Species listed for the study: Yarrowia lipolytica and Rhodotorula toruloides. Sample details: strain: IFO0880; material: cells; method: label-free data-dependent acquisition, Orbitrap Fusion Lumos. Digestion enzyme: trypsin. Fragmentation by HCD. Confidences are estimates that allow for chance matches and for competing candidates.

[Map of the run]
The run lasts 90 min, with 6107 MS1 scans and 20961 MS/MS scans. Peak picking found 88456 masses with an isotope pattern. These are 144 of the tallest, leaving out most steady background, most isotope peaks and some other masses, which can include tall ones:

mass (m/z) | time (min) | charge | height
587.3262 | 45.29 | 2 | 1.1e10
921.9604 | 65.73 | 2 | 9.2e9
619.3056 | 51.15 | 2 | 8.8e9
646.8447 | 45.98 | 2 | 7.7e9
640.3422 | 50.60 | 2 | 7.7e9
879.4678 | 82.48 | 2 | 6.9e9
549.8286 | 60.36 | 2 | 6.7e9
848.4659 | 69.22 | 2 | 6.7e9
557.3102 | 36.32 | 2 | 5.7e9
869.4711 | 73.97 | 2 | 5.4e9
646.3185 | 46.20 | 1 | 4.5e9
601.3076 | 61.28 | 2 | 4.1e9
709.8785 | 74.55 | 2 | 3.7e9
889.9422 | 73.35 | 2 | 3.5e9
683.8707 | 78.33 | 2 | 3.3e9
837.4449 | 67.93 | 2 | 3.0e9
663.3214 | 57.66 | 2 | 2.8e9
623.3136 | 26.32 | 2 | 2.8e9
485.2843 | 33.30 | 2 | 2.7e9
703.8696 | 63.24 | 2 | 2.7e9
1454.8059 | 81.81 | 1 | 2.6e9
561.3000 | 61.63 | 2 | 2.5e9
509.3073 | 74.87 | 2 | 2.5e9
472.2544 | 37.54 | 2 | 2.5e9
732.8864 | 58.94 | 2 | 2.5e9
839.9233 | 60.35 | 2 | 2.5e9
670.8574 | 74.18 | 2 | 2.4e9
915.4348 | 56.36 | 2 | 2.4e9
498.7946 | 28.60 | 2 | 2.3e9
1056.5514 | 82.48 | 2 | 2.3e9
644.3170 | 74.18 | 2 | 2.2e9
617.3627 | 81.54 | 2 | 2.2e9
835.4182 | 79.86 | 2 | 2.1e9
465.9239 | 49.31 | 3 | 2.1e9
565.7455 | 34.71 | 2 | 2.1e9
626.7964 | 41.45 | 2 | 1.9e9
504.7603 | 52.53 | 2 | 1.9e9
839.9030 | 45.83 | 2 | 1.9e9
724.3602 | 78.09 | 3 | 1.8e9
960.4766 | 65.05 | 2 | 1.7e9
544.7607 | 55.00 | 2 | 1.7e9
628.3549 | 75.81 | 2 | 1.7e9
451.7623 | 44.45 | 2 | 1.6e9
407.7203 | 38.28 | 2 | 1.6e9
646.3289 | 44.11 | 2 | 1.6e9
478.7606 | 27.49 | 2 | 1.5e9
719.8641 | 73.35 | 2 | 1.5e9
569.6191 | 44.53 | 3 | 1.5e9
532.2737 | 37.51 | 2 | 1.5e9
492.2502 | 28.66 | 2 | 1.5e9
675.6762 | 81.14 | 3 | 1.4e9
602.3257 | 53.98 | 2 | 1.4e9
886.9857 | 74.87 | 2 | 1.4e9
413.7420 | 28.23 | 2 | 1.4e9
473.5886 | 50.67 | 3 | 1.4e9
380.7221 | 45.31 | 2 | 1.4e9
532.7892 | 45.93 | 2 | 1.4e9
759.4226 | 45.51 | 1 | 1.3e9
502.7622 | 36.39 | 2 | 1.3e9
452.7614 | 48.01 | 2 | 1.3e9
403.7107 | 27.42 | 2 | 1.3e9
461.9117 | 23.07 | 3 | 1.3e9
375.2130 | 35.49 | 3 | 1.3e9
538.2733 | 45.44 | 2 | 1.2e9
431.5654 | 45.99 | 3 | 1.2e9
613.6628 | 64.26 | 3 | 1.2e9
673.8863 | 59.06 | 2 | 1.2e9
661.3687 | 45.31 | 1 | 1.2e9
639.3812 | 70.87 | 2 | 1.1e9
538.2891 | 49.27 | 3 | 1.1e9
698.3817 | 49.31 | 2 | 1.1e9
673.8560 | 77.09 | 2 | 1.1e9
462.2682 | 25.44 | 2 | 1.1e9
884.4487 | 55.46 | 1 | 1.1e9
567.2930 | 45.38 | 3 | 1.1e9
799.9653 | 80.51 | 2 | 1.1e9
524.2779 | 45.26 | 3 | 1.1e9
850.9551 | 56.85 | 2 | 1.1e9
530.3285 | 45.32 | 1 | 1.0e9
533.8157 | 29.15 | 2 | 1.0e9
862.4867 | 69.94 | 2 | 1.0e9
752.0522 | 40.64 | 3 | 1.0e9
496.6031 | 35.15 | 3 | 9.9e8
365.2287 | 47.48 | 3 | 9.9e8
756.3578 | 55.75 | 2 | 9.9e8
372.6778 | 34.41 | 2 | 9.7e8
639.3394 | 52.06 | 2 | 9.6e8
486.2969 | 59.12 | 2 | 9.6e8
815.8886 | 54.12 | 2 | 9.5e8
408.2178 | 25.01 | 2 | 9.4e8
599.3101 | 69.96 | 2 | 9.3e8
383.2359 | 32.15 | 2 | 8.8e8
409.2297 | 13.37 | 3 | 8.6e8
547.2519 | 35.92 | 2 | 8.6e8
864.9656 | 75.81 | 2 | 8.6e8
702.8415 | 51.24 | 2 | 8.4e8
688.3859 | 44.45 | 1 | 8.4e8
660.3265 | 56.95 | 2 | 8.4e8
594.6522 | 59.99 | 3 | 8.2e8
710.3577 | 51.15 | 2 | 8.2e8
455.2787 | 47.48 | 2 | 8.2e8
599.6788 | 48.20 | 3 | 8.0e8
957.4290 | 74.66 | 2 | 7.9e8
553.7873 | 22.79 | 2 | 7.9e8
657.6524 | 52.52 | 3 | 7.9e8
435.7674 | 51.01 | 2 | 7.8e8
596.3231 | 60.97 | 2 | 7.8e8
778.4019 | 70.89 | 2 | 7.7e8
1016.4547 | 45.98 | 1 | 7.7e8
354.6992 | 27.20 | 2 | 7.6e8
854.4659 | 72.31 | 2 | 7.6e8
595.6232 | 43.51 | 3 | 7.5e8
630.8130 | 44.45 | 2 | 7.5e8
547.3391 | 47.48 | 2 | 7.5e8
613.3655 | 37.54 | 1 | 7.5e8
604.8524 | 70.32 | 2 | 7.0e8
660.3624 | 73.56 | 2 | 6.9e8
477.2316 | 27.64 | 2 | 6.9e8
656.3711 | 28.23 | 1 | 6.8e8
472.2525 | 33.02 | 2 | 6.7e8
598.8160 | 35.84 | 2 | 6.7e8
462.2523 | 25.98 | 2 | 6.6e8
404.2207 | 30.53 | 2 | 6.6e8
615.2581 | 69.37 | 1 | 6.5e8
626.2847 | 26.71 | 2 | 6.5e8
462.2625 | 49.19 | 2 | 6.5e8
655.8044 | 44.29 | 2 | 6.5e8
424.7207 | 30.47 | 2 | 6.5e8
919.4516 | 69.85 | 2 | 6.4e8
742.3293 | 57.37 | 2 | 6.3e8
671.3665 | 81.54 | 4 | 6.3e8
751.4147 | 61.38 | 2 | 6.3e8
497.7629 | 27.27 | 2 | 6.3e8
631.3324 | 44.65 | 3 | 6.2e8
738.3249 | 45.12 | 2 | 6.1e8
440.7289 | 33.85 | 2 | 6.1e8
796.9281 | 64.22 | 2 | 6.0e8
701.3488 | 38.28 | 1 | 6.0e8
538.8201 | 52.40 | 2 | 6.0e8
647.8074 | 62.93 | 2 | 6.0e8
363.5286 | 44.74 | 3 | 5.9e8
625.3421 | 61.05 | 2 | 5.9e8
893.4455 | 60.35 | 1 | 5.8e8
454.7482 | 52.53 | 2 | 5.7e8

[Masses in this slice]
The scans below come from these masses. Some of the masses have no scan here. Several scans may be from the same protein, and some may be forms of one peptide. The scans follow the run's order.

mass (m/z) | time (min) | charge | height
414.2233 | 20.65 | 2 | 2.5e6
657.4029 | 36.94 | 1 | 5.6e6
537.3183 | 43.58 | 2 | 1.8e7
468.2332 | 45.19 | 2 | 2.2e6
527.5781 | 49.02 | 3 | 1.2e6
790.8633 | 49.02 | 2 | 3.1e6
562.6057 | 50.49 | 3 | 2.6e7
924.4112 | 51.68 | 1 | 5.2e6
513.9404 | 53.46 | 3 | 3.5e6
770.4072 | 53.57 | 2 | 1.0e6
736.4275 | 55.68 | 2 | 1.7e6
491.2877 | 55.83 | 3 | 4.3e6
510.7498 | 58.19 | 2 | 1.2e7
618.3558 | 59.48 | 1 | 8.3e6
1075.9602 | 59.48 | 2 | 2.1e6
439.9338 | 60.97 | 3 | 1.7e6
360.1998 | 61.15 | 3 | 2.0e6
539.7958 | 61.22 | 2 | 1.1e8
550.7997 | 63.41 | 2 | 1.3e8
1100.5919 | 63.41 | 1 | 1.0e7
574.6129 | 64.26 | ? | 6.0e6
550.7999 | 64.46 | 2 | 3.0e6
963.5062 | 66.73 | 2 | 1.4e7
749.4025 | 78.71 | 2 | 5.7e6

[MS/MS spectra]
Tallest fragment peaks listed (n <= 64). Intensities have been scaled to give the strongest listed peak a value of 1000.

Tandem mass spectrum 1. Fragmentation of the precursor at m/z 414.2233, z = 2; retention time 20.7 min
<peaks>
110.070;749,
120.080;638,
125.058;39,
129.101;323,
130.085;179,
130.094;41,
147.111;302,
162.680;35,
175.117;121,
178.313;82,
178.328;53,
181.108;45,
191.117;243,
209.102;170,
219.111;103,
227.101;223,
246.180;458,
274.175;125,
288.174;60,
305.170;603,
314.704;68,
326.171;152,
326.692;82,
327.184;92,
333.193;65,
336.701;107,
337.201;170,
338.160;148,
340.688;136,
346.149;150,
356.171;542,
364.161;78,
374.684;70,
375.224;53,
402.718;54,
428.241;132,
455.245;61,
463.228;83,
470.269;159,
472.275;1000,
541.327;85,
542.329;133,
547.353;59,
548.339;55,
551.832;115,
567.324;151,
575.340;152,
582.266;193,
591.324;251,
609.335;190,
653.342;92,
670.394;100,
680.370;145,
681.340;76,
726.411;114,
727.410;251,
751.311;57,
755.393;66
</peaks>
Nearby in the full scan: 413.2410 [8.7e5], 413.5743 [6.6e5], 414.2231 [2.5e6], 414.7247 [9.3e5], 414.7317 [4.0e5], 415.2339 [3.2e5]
Proposed sequence: FAHPEVK
Certainty: 0.99
Source protein: Eukaryotic translation initiation factor 3 subunit B (PRT1, A0A0K3CEB3)
Fragment assignments:
* 110.07 = immonium H
* 120.08 = immonium F
* 129.10 = y1-H2O+
* 130.09 = y1-NH3+
* 147.11 = y1+
* 181.11 = int. AH-CO
* 191.12 = a2+
* 209.10 = int. AH
* 219.11 = b2+
* 227.10 = int. PE
* 246.18 = y2+
* 305.17 = y5++
* 326.17 = int. PEV
* 338.16 = b3-H2O+
* 340.69 = y6++
* 346.15 = int. HPE-H2O
* 356.17 = b3+
* 364.16 = int. HPE
* 375.22 = y3+
* 455.25 = y4-NH3+
* 463.23 = int. HPEV
* 472.28 = y4+
* 582.27 = b5+
* 591.32 = y5-H2O+
* 609.34 = y5+
* 653.34 = a6+
* 680.37 = y6+
* 681.34 = b6+

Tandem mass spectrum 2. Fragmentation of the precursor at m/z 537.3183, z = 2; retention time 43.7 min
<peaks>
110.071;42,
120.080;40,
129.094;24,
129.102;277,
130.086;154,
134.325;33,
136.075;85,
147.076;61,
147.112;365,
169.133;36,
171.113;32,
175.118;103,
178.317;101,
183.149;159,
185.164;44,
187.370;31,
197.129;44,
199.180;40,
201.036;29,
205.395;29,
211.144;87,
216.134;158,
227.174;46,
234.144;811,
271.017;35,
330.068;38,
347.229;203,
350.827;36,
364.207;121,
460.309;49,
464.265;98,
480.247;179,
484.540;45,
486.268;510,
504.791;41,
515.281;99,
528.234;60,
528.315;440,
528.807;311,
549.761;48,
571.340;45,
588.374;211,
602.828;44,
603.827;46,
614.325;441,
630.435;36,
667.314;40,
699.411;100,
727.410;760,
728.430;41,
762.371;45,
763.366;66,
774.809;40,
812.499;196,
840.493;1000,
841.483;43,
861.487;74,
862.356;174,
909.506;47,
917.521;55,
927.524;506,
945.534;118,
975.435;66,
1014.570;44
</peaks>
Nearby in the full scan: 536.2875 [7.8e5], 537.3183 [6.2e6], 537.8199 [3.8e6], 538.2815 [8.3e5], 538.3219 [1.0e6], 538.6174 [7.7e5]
Proposed sequence: RTLDQLLSK
Certainty: 0.99
Source protein: 26S proteasome non-ATPase regulatory subunit 3 (AAT19DRAFT_11805, A0A2S9ZVL0)
Fragment assignments:
* 129.10 = y1-H2O+
* 130.09 = y1-NH3+
* 147.11 = y1+
* 199.18 = int. LL-CO
* 216.13 = y2-H2O+
* 227.17 = int. LL
* 234.14 = y2+
* 347.23 = y3+
* 364.21 = b6++
* 460.31 = y4+
* 464.27 = b8++
* 486.27 = b4+
* 528.32 = parent-H2O++
* 528.81 = parent-NH3++
* 571.34 = y5-NH3+
* 588.37 = y5+
* 614.33 = b5+
* 699.41 = a6+
* 727.41 = b6+
* 812.50 = a7+
* 840.49 = b7+
* 909.51 = b8-H2O+
* 917.52 = y8+
* 927.52 = b8+

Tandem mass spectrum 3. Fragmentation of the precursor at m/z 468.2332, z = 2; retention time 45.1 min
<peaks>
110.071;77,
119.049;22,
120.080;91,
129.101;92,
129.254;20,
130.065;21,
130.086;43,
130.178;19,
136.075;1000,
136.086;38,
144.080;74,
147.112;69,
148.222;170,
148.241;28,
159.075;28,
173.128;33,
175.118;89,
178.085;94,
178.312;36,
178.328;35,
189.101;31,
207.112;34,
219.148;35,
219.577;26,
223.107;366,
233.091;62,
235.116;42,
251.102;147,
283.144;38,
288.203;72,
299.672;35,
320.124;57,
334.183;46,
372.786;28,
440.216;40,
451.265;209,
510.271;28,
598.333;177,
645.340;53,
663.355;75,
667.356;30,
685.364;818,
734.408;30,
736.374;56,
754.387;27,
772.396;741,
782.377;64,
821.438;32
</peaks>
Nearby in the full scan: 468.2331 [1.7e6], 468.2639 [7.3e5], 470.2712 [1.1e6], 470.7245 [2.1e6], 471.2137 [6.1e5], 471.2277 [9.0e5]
Proposed sequence: YSSFYIR
Certainty: 0.95
Source protein: BY PROTMAP: gi|342319729|gb|EGU11676.1| Proteophosphoglycan ppg4 [Rhodotorula glutinis ATCC 204091] (FGENESH: predicted gene_6.404, A0A0K3CK69)
Fragment assignments:
* 120.08 = immonium F
* 136.08 = immonium Y
* 175.12 = y1+
* 223.11 = a2+
* 233.09 = b2-H2O+
* 251.10 = b2+
* 288.20 = y2+
* 299.67 = y4++
* 320.12 = b3-H2O+
* 334.18 = y5-H2O++
* 451.27 = y3+
* 598.33 = y4+
* 667.36 = y5-H2O+
* 685.36 = y5+
* 754.39 = y6-H2O+
* 772.40 = y6+

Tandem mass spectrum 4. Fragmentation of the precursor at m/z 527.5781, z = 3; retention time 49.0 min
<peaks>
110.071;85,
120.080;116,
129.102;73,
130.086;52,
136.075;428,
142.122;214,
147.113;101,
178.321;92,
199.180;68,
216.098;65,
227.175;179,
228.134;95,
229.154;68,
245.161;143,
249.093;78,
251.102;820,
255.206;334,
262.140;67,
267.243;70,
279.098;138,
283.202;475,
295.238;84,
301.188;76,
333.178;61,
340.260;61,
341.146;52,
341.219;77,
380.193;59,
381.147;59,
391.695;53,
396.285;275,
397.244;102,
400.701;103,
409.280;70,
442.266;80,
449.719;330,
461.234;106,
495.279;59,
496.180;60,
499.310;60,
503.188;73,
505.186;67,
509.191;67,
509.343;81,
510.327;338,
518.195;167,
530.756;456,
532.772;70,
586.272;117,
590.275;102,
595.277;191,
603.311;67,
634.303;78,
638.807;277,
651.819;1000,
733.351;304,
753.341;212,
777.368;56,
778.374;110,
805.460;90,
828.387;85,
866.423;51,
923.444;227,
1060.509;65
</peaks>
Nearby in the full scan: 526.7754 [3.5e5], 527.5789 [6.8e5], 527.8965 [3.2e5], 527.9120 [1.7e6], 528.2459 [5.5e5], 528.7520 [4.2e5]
Proposed sequence: N(deam)YLEHGLYEQADK
Certainty: 0.99
Source protein: 26S proteasome non-ATPase regulatory subunit 3 (AAT19DRAFT_11805, A0A2S9ZVL0)
Fragment assignments:
* 110.07 = immonium H
* 129.10 = y1-H2O+
* 130.09 = y1-NH3+
* 136.08 = immonium Y
* 147.11 = y1+
* 251.10 = a2+
* 262.14 = y2+
* 279.10 = b2+
* 333.18 = y3+
* 380.19 = int. LEH
* 461.23 = y4+
* 530.76 = y9++
* 586.27 = y10-H2O++
* 590.28 = y5+
* 595.28 = y10++
* 651.82 = y11++
* 733.35 = y12++
* 753.34 = y6+
* 828.39 = b7+
* 866.42 = y7+
* 923.44 = y8+
* 1060.51 = y9+

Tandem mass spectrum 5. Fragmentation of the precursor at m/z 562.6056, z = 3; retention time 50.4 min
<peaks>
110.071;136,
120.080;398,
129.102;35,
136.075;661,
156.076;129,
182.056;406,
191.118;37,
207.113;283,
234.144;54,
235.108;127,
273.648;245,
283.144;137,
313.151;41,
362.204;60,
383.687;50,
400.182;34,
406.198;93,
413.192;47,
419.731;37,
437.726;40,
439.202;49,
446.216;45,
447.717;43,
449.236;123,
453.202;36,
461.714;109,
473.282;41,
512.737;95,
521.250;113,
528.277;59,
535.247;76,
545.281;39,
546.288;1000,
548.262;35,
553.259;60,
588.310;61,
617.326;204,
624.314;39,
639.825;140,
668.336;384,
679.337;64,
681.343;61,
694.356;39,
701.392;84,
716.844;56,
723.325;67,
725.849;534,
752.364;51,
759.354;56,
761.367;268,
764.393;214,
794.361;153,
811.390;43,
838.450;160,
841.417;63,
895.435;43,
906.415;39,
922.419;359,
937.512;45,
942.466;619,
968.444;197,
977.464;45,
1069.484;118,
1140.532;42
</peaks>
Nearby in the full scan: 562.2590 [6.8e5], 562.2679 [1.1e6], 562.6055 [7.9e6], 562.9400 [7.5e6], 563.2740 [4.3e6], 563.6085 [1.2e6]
Proposed sequence: YFQHFAQFAPSGASK
Certainty: 0.99
Source protein: Glycosyl transferase family 64 domain-domain containing protein (FGENESH: predicted gene_2.127, A0A0K3C8W7)
Fragment assignments:
* 110.07 = immonium H
* 120.08 = immonium F
* 129.10 = y1-H2O+
* 136.08 = immonium Y
* 234.14 = y2+
* 273.65 = y6++
* 283.14 = a2+
* 313.15 = int. APSG
* 362.20 = y4+
* 400.18 = int. PSGAS
* 413.19 = int. FQH
* 437.73 = y9-H2O++
* 439.20 = b3+
* 449.24 = y5+
* 453.20 = b7-NH3++
* 461.71 = b7++
* 528.28 = y6-H2O+
* 535.25 = b8++
* 546.29 = y6+
* 617.33 = y7+
* 624.31 = y12++
* 679.34 = y13-H2O++
* 723.33 = b5+
* 764.39 = y8+
* 794.36 = b6+
* 922.42 = b7+
* 1069.48 = b8+
* 1140.53 = b9+

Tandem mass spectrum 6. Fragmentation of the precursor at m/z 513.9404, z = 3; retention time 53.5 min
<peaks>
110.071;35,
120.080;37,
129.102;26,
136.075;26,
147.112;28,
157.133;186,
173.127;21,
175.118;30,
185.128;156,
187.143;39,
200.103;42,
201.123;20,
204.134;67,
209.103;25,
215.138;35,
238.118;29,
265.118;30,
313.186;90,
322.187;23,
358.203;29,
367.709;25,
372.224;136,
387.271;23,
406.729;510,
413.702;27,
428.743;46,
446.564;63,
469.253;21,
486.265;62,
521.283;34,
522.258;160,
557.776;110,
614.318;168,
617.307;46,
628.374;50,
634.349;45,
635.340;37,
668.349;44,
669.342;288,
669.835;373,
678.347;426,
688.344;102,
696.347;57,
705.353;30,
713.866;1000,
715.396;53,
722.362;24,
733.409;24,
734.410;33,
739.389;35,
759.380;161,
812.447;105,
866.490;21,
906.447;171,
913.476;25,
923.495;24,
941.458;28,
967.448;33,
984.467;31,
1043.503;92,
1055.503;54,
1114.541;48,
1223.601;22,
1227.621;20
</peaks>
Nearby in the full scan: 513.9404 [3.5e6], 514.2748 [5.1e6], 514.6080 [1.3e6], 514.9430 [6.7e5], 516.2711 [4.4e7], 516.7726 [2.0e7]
Proposed sequence: IAQLAHFAAMNPAGK
Certainty: 0.99
Source protein: BY PROTMAP: gi|342319729|gb|EGU11676.1| Proteophosphoglycan ppg4 [Rhodotorula glutinis ATCC 204091] (FGENESH: predicted gene_6.404, A0A0K3CK69)
Fragment assignments:
* 110.07 = immonium H
* 120.08 = immonium F
* 129.10 = y1-H2O+
* 147.11 = y1+
* 157.13 = a2+
* 185.13 = b2+
* 200.10 = int. AQ
* 204.13 = y2+
* 209.10 = int. AH
* 313.19 = b3+
* 322.19 = int. LAH
* 372.22 = y4+
* 469.25 = int. LAHF
* 486.27 = y5+
* 522.26 = y10++
* 557.78 = y11++
* 614.32 = y12++
* 617.31 = y6+
* 669.84 = y13-NH3++
* 678.35 = y13++
* 688.34 = y7+
* 705.35 = y14-NH3++
* 713.87 = y14++
* 759.38 = y8+
* 906.45 = y9+
* 1043.50 = y10+
* 1114.54 = y11+
* 1227.62 = y12+

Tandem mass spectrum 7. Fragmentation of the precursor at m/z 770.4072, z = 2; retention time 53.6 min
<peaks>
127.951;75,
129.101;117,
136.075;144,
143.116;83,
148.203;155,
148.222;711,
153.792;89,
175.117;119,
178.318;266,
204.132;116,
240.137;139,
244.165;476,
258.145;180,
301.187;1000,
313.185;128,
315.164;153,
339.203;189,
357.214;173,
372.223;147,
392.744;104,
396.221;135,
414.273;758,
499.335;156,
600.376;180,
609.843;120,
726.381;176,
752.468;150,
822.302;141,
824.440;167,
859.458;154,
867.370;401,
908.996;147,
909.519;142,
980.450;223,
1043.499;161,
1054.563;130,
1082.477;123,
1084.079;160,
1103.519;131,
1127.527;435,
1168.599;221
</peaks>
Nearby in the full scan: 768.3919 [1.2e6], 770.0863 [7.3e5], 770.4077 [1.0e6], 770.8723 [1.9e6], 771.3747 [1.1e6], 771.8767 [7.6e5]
The same neutral mass as scan 6, at another charge and at about the same time. Shared peaks include scan 6's b3+, y2+, y4+ and y10+.
Proposed sequence: IAQLAHFAAMNPAGK
Certainty: 0.90
Source protein: BY PROTMAP: gi|342319729|gb|EGU11676.1| Proteophosphoglycan ppg4 [Rhodotorula glutinis ATCC 204091] (FGENESH: predicted gene_6.404, A0A0K3CK69)
Fragment assignments:
* 129.10 = y1-H2O+
* 204.13 = y2+
* 258.15 = y3-NH3+
* 313.19 = b3+
* 372.22 = y4+
* 1043.50 = y10+
* 1054.56 = b10+
* 1168.60 = b11+

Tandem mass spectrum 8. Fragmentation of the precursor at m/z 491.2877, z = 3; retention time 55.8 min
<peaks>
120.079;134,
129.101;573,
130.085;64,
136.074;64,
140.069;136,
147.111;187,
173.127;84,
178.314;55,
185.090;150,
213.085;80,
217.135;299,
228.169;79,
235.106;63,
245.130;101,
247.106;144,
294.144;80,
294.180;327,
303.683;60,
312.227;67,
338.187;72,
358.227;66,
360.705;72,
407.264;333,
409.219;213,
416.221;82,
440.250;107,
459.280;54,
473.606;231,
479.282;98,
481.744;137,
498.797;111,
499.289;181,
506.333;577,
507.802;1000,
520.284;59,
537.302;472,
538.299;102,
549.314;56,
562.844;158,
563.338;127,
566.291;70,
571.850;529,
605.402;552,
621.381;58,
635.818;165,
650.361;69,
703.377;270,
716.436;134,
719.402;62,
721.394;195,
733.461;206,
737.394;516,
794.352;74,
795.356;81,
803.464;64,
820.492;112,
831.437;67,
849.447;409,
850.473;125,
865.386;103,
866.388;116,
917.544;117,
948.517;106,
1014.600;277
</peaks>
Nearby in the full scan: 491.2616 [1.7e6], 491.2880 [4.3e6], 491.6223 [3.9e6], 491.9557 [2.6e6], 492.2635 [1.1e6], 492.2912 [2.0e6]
Proposed sequence: ETVKPPSQVVLFK
Certainty: 0.99
Source protein: BY PROTMAP: gi|342319729|gb|EGU11676.1| Proteophosphoglycan ppg4 [Rhodotorula glutinis ATCC 204091] (FGENESH: predicted gene_6.404, A0A0K3CK69)
Fragment assignments:
* 120.08 = immonium F
* 129.10 = y1-H2O+
* 130.09 = y1-NH3+
* 147.11 = y1+
* 185.09 = int. PS
* 213.09 = b2-H2O+
* 228.17 = int. VK
* 294.18 = y2+
* 312.23 = int. VVL
* 407.26 = y3+
* 440.25 = b4-H2O+
* 459.28 = y8++
* 498.80 = y9-H2O++
* 499.29 = y9-NH3++
* 506.33 = y4+
* 507.80 = y9++
* 537.30 = b5-H2O+
* 562.84 = y10-H2O++
* 563.34 = y10-NH3++
* 571.85 = y10++
* 605.40 = y5+
* 621.38 = y11++
* 716.44 = y6-NH3+
* 721.39 = b7-H2O+
* 733.46 = y6+
* 803.46 = y7-NH3+
* 820.49 = y7+
* 849.45 = b8-H2O+
* 917.54 = y8+
* 948.52 = b9-H2O+
* 1014.60 = y9+
Likely co-fragmented peptide: MLSTFLNR/2 at m/z 491.26, with b2+ 245.13, y4+ 549.31, y5+ 650.36, y6+ 737.39, y7+ 850.47

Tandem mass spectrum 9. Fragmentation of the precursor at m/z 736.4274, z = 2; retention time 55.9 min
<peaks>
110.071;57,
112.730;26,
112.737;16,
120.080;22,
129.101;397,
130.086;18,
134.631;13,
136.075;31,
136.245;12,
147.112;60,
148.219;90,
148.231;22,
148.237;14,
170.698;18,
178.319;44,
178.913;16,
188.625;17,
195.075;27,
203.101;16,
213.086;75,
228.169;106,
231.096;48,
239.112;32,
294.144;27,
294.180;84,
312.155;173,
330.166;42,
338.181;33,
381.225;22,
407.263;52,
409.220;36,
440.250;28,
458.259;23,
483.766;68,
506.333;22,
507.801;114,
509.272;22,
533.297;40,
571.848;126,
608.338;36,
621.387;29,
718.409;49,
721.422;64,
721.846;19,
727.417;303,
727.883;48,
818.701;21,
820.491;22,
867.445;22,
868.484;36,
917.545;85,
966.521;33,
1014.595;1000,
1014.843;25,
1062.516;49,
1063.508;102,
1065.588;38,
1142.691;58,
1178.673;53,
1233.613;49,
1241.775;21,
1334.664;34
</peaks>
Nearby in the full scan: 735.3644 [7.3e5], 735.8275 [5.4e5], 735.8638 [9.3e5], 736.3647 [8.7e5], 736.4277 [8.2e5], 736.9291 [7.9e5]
Same neutral mass as scan 8, at another charge and at about the same time. Shared peaks include that scan's y3+, y4+, y7+, y8+, y9+, y9++, y10++ and y11++.
Proposed sequence: ETVKPPSQVVLFK
Certainty: 0.99
Source protein: BY PROTMAP: gi|342319729|gb|EGU11676.1| Proteophosphoglycan ppg4 [Rhodotorula glutinis ATCC 204091] (FGENESH: predicted gene_6.404, A0A0K3CK69)
Fragment assignments:
* 120.08 = immonium F
* 129.10 = y1-H2O+
* 130.09 = y1-NH3+
* 147.11 = y1+
* 203.10 = a2+
* 213.09 = b2-H2O+
* 228.17 = int. VK
* 231.10 = b2+
* 294.18 = y2+
* 312.16 = b3-H2O+
* 330.17 = b3+
* 407.26 = y3+
* 440.25 = b4-H2O+
* 458.26 = b4+
* 483.77 = b9++
* 506.33 = y4+
* 507.80 = y9++
* 509.27 = int. PPSQV
* 533.30 = b10++
* 571.85 = y10++
* 608.34 = int. PPSQVV
* 621.39 = y11++
* 727.42 = parent-H2O++
* 820.49 = y7+
* 867.45 = b8+
* 917.55 = y8+
* 966.52 = b9+
* 1014.60 = y9+
* 1065.59 = b10+
* 1142.69 = y10+
* 1178.67 = b11+

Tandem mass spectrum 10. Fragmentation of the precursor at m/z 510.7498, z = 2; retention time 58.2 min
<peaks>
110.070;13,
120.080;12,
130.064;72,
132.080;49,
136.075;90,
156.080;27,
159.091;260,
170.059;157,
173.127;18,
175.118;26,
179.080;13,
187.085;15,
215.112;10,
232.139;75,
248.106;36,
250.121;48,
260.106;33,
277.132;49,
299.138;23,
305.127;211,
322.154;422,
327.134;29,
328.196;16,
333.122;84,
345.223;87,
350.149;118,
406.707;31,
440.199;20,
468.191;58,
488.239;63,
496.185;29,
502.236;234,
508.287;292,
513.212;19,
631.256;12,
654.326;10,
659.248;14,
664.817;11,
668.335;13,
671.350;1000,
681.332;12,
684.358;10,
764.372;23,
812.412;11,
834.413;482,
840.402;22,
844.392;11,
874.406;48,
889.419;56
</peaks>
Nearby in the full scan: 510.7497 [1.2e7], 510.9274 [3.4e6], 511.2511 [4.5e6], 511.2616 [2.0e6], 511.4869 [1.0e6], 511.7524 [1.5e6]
Proposed sequence: WYYYLGR
Certainty: 0.99
Source protein: 26S proteasome non-ATPase regulatory subunit 3 (AAT19DRAFT_11805, A0A2S9ZVL0)
Fragment assignments:
* 136.08 = immonium Y
* 159.09 = immonium W
* 175.12 = y1+
* 215.11 = y2-NH3+
* 232.14 = y2+
* 299.14 = int. YY-CO
* 322.15 = a2+
* 327.13 = int. YY
* 328.20 = y3-NH3+
* 345.22 = y3+
* 350.15 = b2+
* 502.24 = parent-NH3++
* 508.29 = y4+
* 513.21 = b3+
* 654.33 = y5-NH3+
* 671.35 = y5+
* 834.41 = y6+

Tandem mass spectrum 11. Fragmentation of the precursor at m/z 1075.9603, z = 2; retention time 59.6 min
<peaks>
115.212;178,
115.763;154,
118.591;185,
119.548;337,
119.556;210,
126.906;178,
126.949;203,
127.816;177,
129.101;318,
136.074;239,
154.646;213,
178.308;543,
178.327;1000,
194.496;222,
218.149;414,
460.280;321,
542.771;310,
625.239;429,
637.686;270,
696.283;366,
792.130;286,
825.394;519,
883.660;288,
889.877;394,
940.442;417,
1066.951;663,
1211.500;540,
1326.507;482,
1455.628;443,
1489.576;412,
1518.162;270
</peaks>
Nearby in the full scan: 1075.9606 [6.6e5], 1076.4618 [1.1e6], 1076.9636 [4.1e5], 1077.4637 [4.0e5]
Proposed sequence: (ac)-MQADHADTDAIDYSDLEAK
Certainty: 0.90
Source protein: Eukaryotic translation initiation factor 3 subunit B (PRT1, A0A0K3CEB3)
Fragment assignments:
* 129.10 = y1-H2O+
* 136.07 = immonium Y
* 218.15 = y2+
* 460.28 = y4+
* 625.24 = b5+
* 696.28 = b6+
* 825.39 = y7+
* 889.88 = y16++
* 940.44 = y8+
* 1066.95 = parent-H2O++
* 1211.50 = b11+
* 1326.51 = b12+
* 1455.63 = y13+
* 1489.58 = b13+

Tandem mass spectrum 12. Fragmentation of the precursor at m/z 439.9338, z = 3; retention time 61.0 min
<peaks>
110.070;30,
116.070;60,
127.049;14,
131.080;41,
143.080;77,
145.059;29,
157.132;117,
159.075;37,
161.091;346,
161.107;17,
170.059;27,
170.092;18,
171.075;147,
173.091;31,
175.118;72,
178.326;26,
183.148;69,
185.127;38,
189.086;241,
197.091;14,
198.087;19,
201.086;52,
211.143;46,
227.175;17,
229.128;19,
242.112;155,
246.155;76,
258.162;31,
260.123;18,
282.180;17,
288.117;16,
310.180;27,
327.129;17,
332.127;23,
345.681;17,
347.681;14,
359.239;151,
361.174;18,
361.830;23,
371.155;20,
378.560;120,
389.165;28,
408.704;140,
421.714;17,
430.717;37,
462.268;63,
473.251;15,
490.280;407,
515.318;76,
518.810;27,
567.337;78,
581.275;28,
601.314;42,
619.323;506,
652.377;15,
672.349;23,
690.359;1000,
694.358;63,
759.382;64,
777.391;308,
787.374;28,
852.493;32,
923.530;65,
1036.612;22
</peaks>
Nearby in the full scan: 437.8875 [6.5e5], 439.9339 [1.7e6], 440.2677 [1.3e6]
Proposed sequence: no reliable match

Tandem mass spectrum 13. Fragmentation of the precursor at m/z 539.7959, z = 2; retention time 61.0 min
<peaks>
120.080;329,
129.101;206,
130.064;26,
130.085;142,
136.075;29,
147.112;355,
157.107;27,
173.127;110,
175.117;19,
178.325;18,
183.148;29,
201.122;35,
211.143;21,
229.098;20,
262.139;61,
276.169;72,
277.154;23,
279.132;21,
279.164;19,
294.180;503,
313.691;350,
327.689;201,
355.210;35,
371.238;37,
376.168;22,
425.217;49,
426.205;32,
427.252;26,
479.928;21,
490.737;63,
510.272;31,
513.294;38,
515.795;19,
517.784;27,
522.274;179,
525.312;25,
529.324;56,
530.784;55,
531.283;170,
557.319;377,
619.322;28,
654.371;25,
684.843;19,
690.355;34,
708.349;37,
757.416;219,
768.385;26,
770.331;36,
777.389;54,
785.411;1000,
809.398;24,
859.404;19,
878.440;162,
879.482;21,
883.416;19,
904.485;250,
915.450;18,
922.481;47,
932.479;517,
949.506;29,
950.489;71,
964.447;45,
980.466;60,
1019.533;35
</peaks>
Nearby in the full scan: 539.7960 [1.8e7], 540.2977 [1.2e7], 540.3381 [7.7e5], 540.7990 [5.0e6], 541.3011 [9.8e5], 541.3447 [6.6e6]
Proposed sequence: RITWPMFK
Certainty: 0.99
Source protein: Eukaryotic translation initiation factor 3 subunit B (PRT1, A0A0K3CEB3)
Fragment assignments:
* 120.08 = immonium F
* 129.10 = y1-H2O+
* 130.09 = y1-NH3+
* 147.11 = y1+
* 229.10 = int. PM
* 276.17 = y2-H2O+
* 277.15 = y2-NH3+
* 279.16 = b4++
* 294.18 = y2+
* 327.69 = b5++
* 371.24 = b3+
* 376.17 = int. PMF
* 425.22 = y3+
* 522.27 = y4+
* 529.32 = a4+
* 530.78 = parent-H2O++
* 531.28 = parent-NH3++
* 557.32 = b4+
* 654.37 = b5+
* 708.35 = y5+
* 757.42 = a6+
* 768.39 = b6-NH3+
* 785.41 = b6+
* 809.40 = y6+
* 904.49 = a7+
* 915.45 = b7-NH3+
* 922.48 = y7+
* 932.48 = b7+

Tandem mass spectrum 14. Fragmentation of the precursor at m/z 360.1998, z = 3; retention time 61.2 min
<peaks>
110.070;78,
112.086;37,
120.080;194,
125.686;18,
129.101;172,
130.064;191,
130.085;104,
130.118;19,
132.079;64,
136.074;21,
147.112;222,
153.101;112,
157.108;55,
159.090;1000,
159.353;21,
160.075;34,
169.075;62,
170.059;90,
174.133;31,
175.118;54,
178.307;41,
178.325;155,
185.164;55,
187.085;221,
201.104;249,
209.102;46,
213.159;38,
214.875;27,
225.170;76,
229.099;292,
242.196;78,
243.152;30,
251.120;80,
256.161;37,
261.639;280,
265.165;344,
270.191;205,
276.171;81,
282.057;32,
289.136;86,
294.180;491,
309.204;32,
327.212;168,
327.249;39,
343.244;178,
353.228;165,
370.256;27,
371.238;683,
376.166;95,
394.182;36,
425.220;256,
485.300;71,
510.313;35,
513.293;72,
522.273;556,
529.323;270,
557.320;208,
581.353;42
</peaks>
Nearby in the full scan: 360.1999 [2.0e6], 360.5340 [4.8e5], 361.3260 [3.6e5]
The same neutral mass as scan 13, at another charge and at about the same time. Recurring here: scan 13's b3+, b4+, y1+, y2+, y3+ and y4+.
Proposed sequence: RITWPMFK
Certainty: 0.99
Source protein: Eukaryotic translation initiation factor 3 subunit B (PRT1, A0A0K3CEB3)
Fragment assignments:
* 112.09 = immonium R-NH3
* 120.08 = immonium F
* 129.10 = y1-H2O+
* 130.09 = y1-NH3+
* 147.11 = y1+
* 159.09 = immonium W
* 201.10 = int. PM-CO
* 229.10 = int. PM
* 242.20 = a2+
* 261.64 = y4++
* 270.19 = b2+
* 276.17 = y2-H2O+
* 294.18 = y2+
* 343.24 = a3+
* 353.23 = b3-H2O+
* 371.24 = b3+
* 376.17 = int. PMF
* 425.22 = y3+
* 522.27 = y4+
* 529.32 = a4+
* 557.32 = b4+

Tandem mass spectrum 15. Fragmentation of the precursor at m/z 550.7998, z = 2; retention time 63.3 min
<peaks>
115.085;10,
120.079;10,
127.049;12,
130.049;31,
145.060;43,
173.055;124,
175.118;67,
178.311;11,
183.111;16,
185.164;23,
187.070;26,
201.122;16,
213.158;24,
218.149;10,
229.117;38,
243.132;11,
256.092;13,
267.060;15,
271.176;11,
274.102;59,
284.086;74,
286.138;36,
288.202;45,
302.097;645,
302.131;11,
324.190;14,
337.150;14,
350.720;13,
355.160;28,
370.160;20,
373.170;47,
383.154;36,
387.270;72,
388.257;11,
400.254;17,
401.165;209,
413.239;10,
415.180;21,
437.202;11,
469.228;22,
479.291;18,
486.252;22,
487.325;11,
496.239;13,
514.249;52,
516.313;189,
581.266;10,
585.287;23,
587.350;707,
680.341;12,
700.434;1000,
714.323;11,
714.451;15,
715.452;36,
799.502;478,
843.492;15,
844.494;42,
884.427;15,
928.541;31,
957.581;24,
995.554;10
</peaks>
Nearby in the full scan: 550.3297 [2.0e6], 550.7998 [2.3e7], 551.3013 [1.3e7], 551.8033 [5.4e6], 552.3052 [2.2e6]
Proposed sequence: DGEVLAEVIR
Certainty: 0.99
Source protein: 26S proteasome non-ATPase regulatory subunit 3 (AAT19DRAFT_11805, A0A2S9ZVL0)
Fragment assignments:
* 145.06 = a2+
* 173.06 = b2+
* 175.12 = y1+
* 185.16 = int. VL-CO
* 187.07 = int. GE
* 201.12 = int. EV-CO
* 213.16 = int. VL
* 229.12 = int. EV
* 271.18 = y2-NH3+
* 274.10 = a3+
* 284.09 = b3-H2O+
* 286.14 = int. GEV
* 288.20 = y2+
* 302.10 = b3+
* 350.72 = y6++
* 373.17 = a4+
* 383.15 = b4-H2O+
* 387.27 = y3+
* 400.25 = y7++
* 401.17 = b4+
* 413.24 = int. EVLA
* 486.25 = a5+
* 496.24 = b5-H2O+
* 514.25 = b5+
* 516.31 = y4+
* 585.29 = b6+
* 587.35 = y5+
* 700.43 = y6+
* 714.32 = b7+
* 799.50 = y7+
* 928.54 = y8+

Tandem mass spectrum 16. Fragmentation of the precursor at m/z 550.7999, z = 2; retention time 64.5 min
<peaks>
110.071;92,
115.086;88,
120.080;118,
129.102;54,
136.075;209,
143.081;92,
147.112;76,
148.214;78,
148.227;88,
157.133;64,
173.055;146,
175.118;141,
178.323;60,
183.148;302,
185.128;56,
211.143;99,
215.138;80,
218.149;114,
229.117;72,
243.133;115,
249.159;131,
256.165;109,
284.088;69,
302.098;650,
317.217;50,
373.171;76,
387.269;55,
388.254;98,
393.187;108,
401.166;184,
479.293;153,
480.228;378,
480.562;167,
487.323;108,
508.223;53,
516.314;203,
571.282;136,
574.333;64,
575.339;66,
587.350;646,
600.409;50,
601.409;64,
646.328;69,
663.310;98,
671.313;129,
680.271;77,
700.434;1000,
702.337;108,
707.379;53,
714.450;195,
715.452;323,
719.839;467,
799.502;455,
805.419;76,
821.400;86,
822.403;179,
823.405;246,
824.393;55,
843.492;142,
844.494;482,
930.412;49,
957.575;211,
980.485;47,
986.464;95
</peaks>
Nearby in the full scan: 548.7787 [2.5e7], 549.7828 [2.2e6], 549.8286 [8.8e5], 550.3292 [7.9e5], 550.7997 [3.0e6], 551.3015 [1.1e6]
The same precursor as scan 15. Shared peaks include scan 15's b3+, b4+, y1+, y3+, y4+, y5+, y6+ and y7+.
Proposed sequence: DGEVLAEVIR
Certainty: 0.99
Source protein: 26S proteasome non-ATPase regulatory subunit 3 (AAT19DRAFT_11805, A0A2S9ZVL0)
Fragment assignments:
* 173.06 = b2+
* 175.12 = y1+
* 284.09 = b3-H2O+
* 302.10 = b3+
* 373.17 = a4+
* 387.27 = y3+
* 401.17 = b4+
* 516.31 = y4+
* 587.35 = y5+
* 700.43 = y6+
* 799.50 = y7+

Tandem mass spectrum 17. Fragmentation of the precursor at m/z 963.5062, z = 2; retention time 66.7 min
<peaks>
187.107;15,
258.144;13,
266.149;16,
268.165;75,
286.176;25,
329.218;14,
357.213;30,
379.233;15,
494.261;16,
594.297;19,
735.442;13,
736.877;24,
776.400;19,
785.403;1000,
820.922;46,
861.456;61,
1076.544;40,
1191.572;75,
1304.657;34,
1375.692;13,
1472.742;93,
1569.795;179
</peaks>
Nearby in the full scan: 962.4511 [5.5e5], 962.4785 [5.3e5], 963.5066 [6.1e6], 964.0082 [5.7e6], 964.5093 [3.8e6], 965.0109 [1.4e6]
Proposed sequence: VSVAPPAIDNTPAVANFSR
Certainty: 0.99
Source protein: BY PROTMAP: gi|342319729|gb|EGU11676.1| Proteophosphoglycan ppg4 [Rhodotorula glutinis ATCC 204091] (FGENESH: predicted gene_6.404, A0A0K3CK69)
Fragment assignments:
* 187.11 = b2+
* 258.14 = int. SVA
* 266.15 = int. APP
* 268.17 = b3-H2O+
* 286.18 = b3+
* 329.22 = a4+
* 357.21 = b4+
* 379.23 = int. PPAI
* 494.26 = int. PPAID
* 594.30 = y5+
* 735.44 = b8+
* 736.88 = y14++
* 776.40 = y15-H2O++
* 785.40 = y15++
* 820.92 = y16++
* 861.46 = y8+
* 1076.54 = y10+
* 1191.57 = y11+
* 1304.66 = y12+
* 1375.69 = y13+
* 1472.74 = y14+
* 1569.80 = y15+

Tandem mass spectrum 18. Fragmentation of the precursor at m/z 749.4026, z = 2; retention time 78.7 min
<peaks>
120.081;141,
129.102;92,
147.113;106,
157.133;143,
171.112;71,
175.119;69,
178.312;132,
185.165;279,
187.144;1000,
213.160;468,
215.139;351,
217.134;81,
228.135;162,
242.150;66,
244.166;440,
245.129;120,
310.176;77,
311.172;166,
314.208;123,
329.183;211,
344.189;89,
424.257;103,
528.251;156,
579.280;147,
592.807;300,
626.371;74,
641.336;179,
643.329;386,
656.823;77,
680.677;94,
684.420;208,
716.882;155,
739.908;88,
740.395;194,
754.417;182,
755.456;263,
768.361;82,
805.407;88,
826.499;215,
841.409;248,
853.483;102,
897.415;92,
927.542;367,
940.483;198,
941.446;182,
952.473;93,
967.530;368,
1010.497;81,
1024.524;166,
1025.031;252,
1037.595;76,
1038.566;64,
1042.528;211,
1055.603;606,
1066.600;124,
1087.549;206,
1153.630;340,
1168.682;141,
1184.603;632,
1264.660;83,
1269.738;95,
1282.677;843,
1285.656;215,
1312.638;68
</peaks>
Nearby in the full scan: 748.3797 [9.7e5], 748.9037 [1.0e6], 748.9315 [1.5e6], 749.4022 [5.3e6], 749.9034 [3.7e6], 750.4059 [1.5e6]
Proposed sequence: LVTPFVYVGYDPK
Certainty: 0.98
Source protein: Alpha/Beta hydrolase fold (FGENESH: predicted gene_7.527, A0A0K3CM98)
Fragment assignments:
* 120.08 = immonium F
* 129.10 = y1-H2O+
* 147.11 = y1+
* 185.17 = a2+
* 213.16 = b2+
* 244.17 = y2+
* 314.21 = b3+
* 579.28 = y5+
* 592.81 = y10++
* 643.33 = y11++
* 740.40 = parent-H2O++
* 841.41 = y7+
* 940.48 = y8+
* 1087.55 = y9+
* 1184.60 = y10+
* 1285.66 = y11+
Likely co-fragmented peptide: TIESVNVIISMYK/2 at m/z 748.90, with b2+ 215.14, y2+ 310.18, y4+ 528.25, y5+ 641.34, y6+ 754.42, y7+ 853.48, y8+ 967.53, y9+ 1066.60, y10+ 1153.63, y11+ 1282.68

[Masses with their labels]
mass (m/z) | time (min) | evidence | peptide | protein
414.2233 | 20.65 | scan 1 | FAHPEVK | PRT1
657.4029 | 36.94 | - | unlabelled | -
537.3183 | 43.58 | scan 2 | RTLDQLLSK | 26S proteasome non-ATPase regulatory subunit 3 (A0A2S9ZVL0)
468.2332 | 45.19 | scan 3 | YSSFYIR | BY PROTMAP: gi|342319729|gb|EGU11676.1| Proteophosphoglycan ppg4 [Rhodotorula glutinis ATCC 204091] (A0A0K3CK69)
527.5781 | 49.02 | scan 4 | N(deam)YLEHGLYEQADK | 26S proteasome non-ATPase regulatory subunit 3 (A0A2S9ZVL0)
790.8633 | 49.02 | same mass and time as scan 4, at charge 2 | N(deam)YLEHGLYEQADK | 26S proteasome non-ATPase regulatory subunit 3 (A0A2S9ZVL0)
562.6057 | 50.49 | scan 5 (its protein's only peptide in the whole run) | YFQHFAQFAPSGASK | Glycosyl transferase family 64 domain-domain containing protein (A0A0K3C8W7) (rests on one peptide)
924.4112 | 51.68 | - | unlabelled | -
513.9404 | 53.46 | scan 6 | IAQLAHFAAMNPAGK | BY PROTMAP: gi|342319729|gb|EGU11676.1| Proteophosphoglycan ppg4 [Rhodotorula glutinis ATCC 204091] (A0A0K3CK69)
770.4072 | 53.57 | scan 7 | IAQLAHFAAMNPAGK | BY PROTMAP: gi|342319729|gb|EGU11676.1| Proteophosphoglycan ppg4 [Rhodotorula glutinis ATCC 204091] (A0A0K3CK69)
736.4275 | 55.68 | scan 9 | ETVKPPSQVVLFK | BY PROTMAP: gi|342319729|gb|EGU11676.1| Proteophosphoglycan ppg4 [Rhodotorula glutinis ATCC 204091] (A0A0K3CK69)
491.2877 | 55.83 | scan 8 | ETVKPPSQVVLFK | BY PROTMAP: gi|342319729|gb|EGU11676.1| Proteophosphoglycan ppg4 [Rhodotorula glutinis ATCC 204091] (A0A0K3CK69)
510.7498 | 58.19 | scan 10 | WYYYLGR | 26S proteasome non-ATPase regulatory subunit 3 (A0A2S9ZVL0)
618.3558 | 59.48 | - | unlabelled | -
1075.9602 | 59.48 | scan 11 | (ac)-MQADHADTDAIDYSDLEAK | PRT1
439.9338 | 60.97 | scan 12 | unlabelled | -
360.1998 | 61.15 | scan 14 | RITWPMFK | PRT1
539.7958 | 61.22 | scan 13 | RITWPMFK | PRT1
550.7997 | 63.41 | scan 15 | DGEVLAEVIR | 26S proteasome non-ATPase regulatory subunit 3 (A0A2S9ZVL0)
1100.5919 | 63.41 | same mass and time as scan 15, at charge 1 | DGEVLAEVIR | 26S proteasome non-ATPase regulatory subunit 3 (A0A2S9ZVL0)
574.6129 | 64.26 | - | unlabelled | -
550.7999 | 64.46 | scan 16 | DGEVLAEVIR | 26S proteasome non-ATPase regulatory subunit 3 (A0A2S9ZVL0)
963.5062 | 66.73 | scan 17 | VSVAPPAIDNTPAVANFSR | BY PROTMAP: gi|342319729|gb|EGU11676.1| Proteophosphoglycan ppg4 [Rhodotorula glutinis ATCC 204091] (A0A0K3CK69)
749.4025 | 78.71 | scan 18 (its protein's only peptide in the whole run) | LVTPFVYVGYDPK | Alpha/Beta hydrolase fold (A0A0K3CM98) (rests on one peptide)

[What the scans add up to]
- Scans 1, 11, 13 and 14: 3 peptides of Eukaryotic translation initiation factor 3 subunit B (PRT1, A0A0K3CEB3). These scans cover residues 1-19, 220-226 and 294-301 of its 1033 residues.
- Scans 2, 4, 10, 15 and 16: 4 peptides of 26S proteasome non-ATPase regulatory subunit 3 (AAT19DRAFT_11805, A0A2S9ZVL0). These scans cover residues 68-77, 204-212, 261-273 and 293-299 of its 565 residues.
- Scans 3, 6, 7, 8, 9 and 17: 4 peptides of BY PROTMAP: gi|342319729|gb|EGU11676.1| Proteophosphoglycan ppg4 [Rhodotorula glutinis ATCC 204091] (FGENESH: predicted gene_6.404, A0A0K3CK69). These scans cover residues 1322-1334, 2133-2139, 2509-2523 and 3249-3267 of its 3827 residues.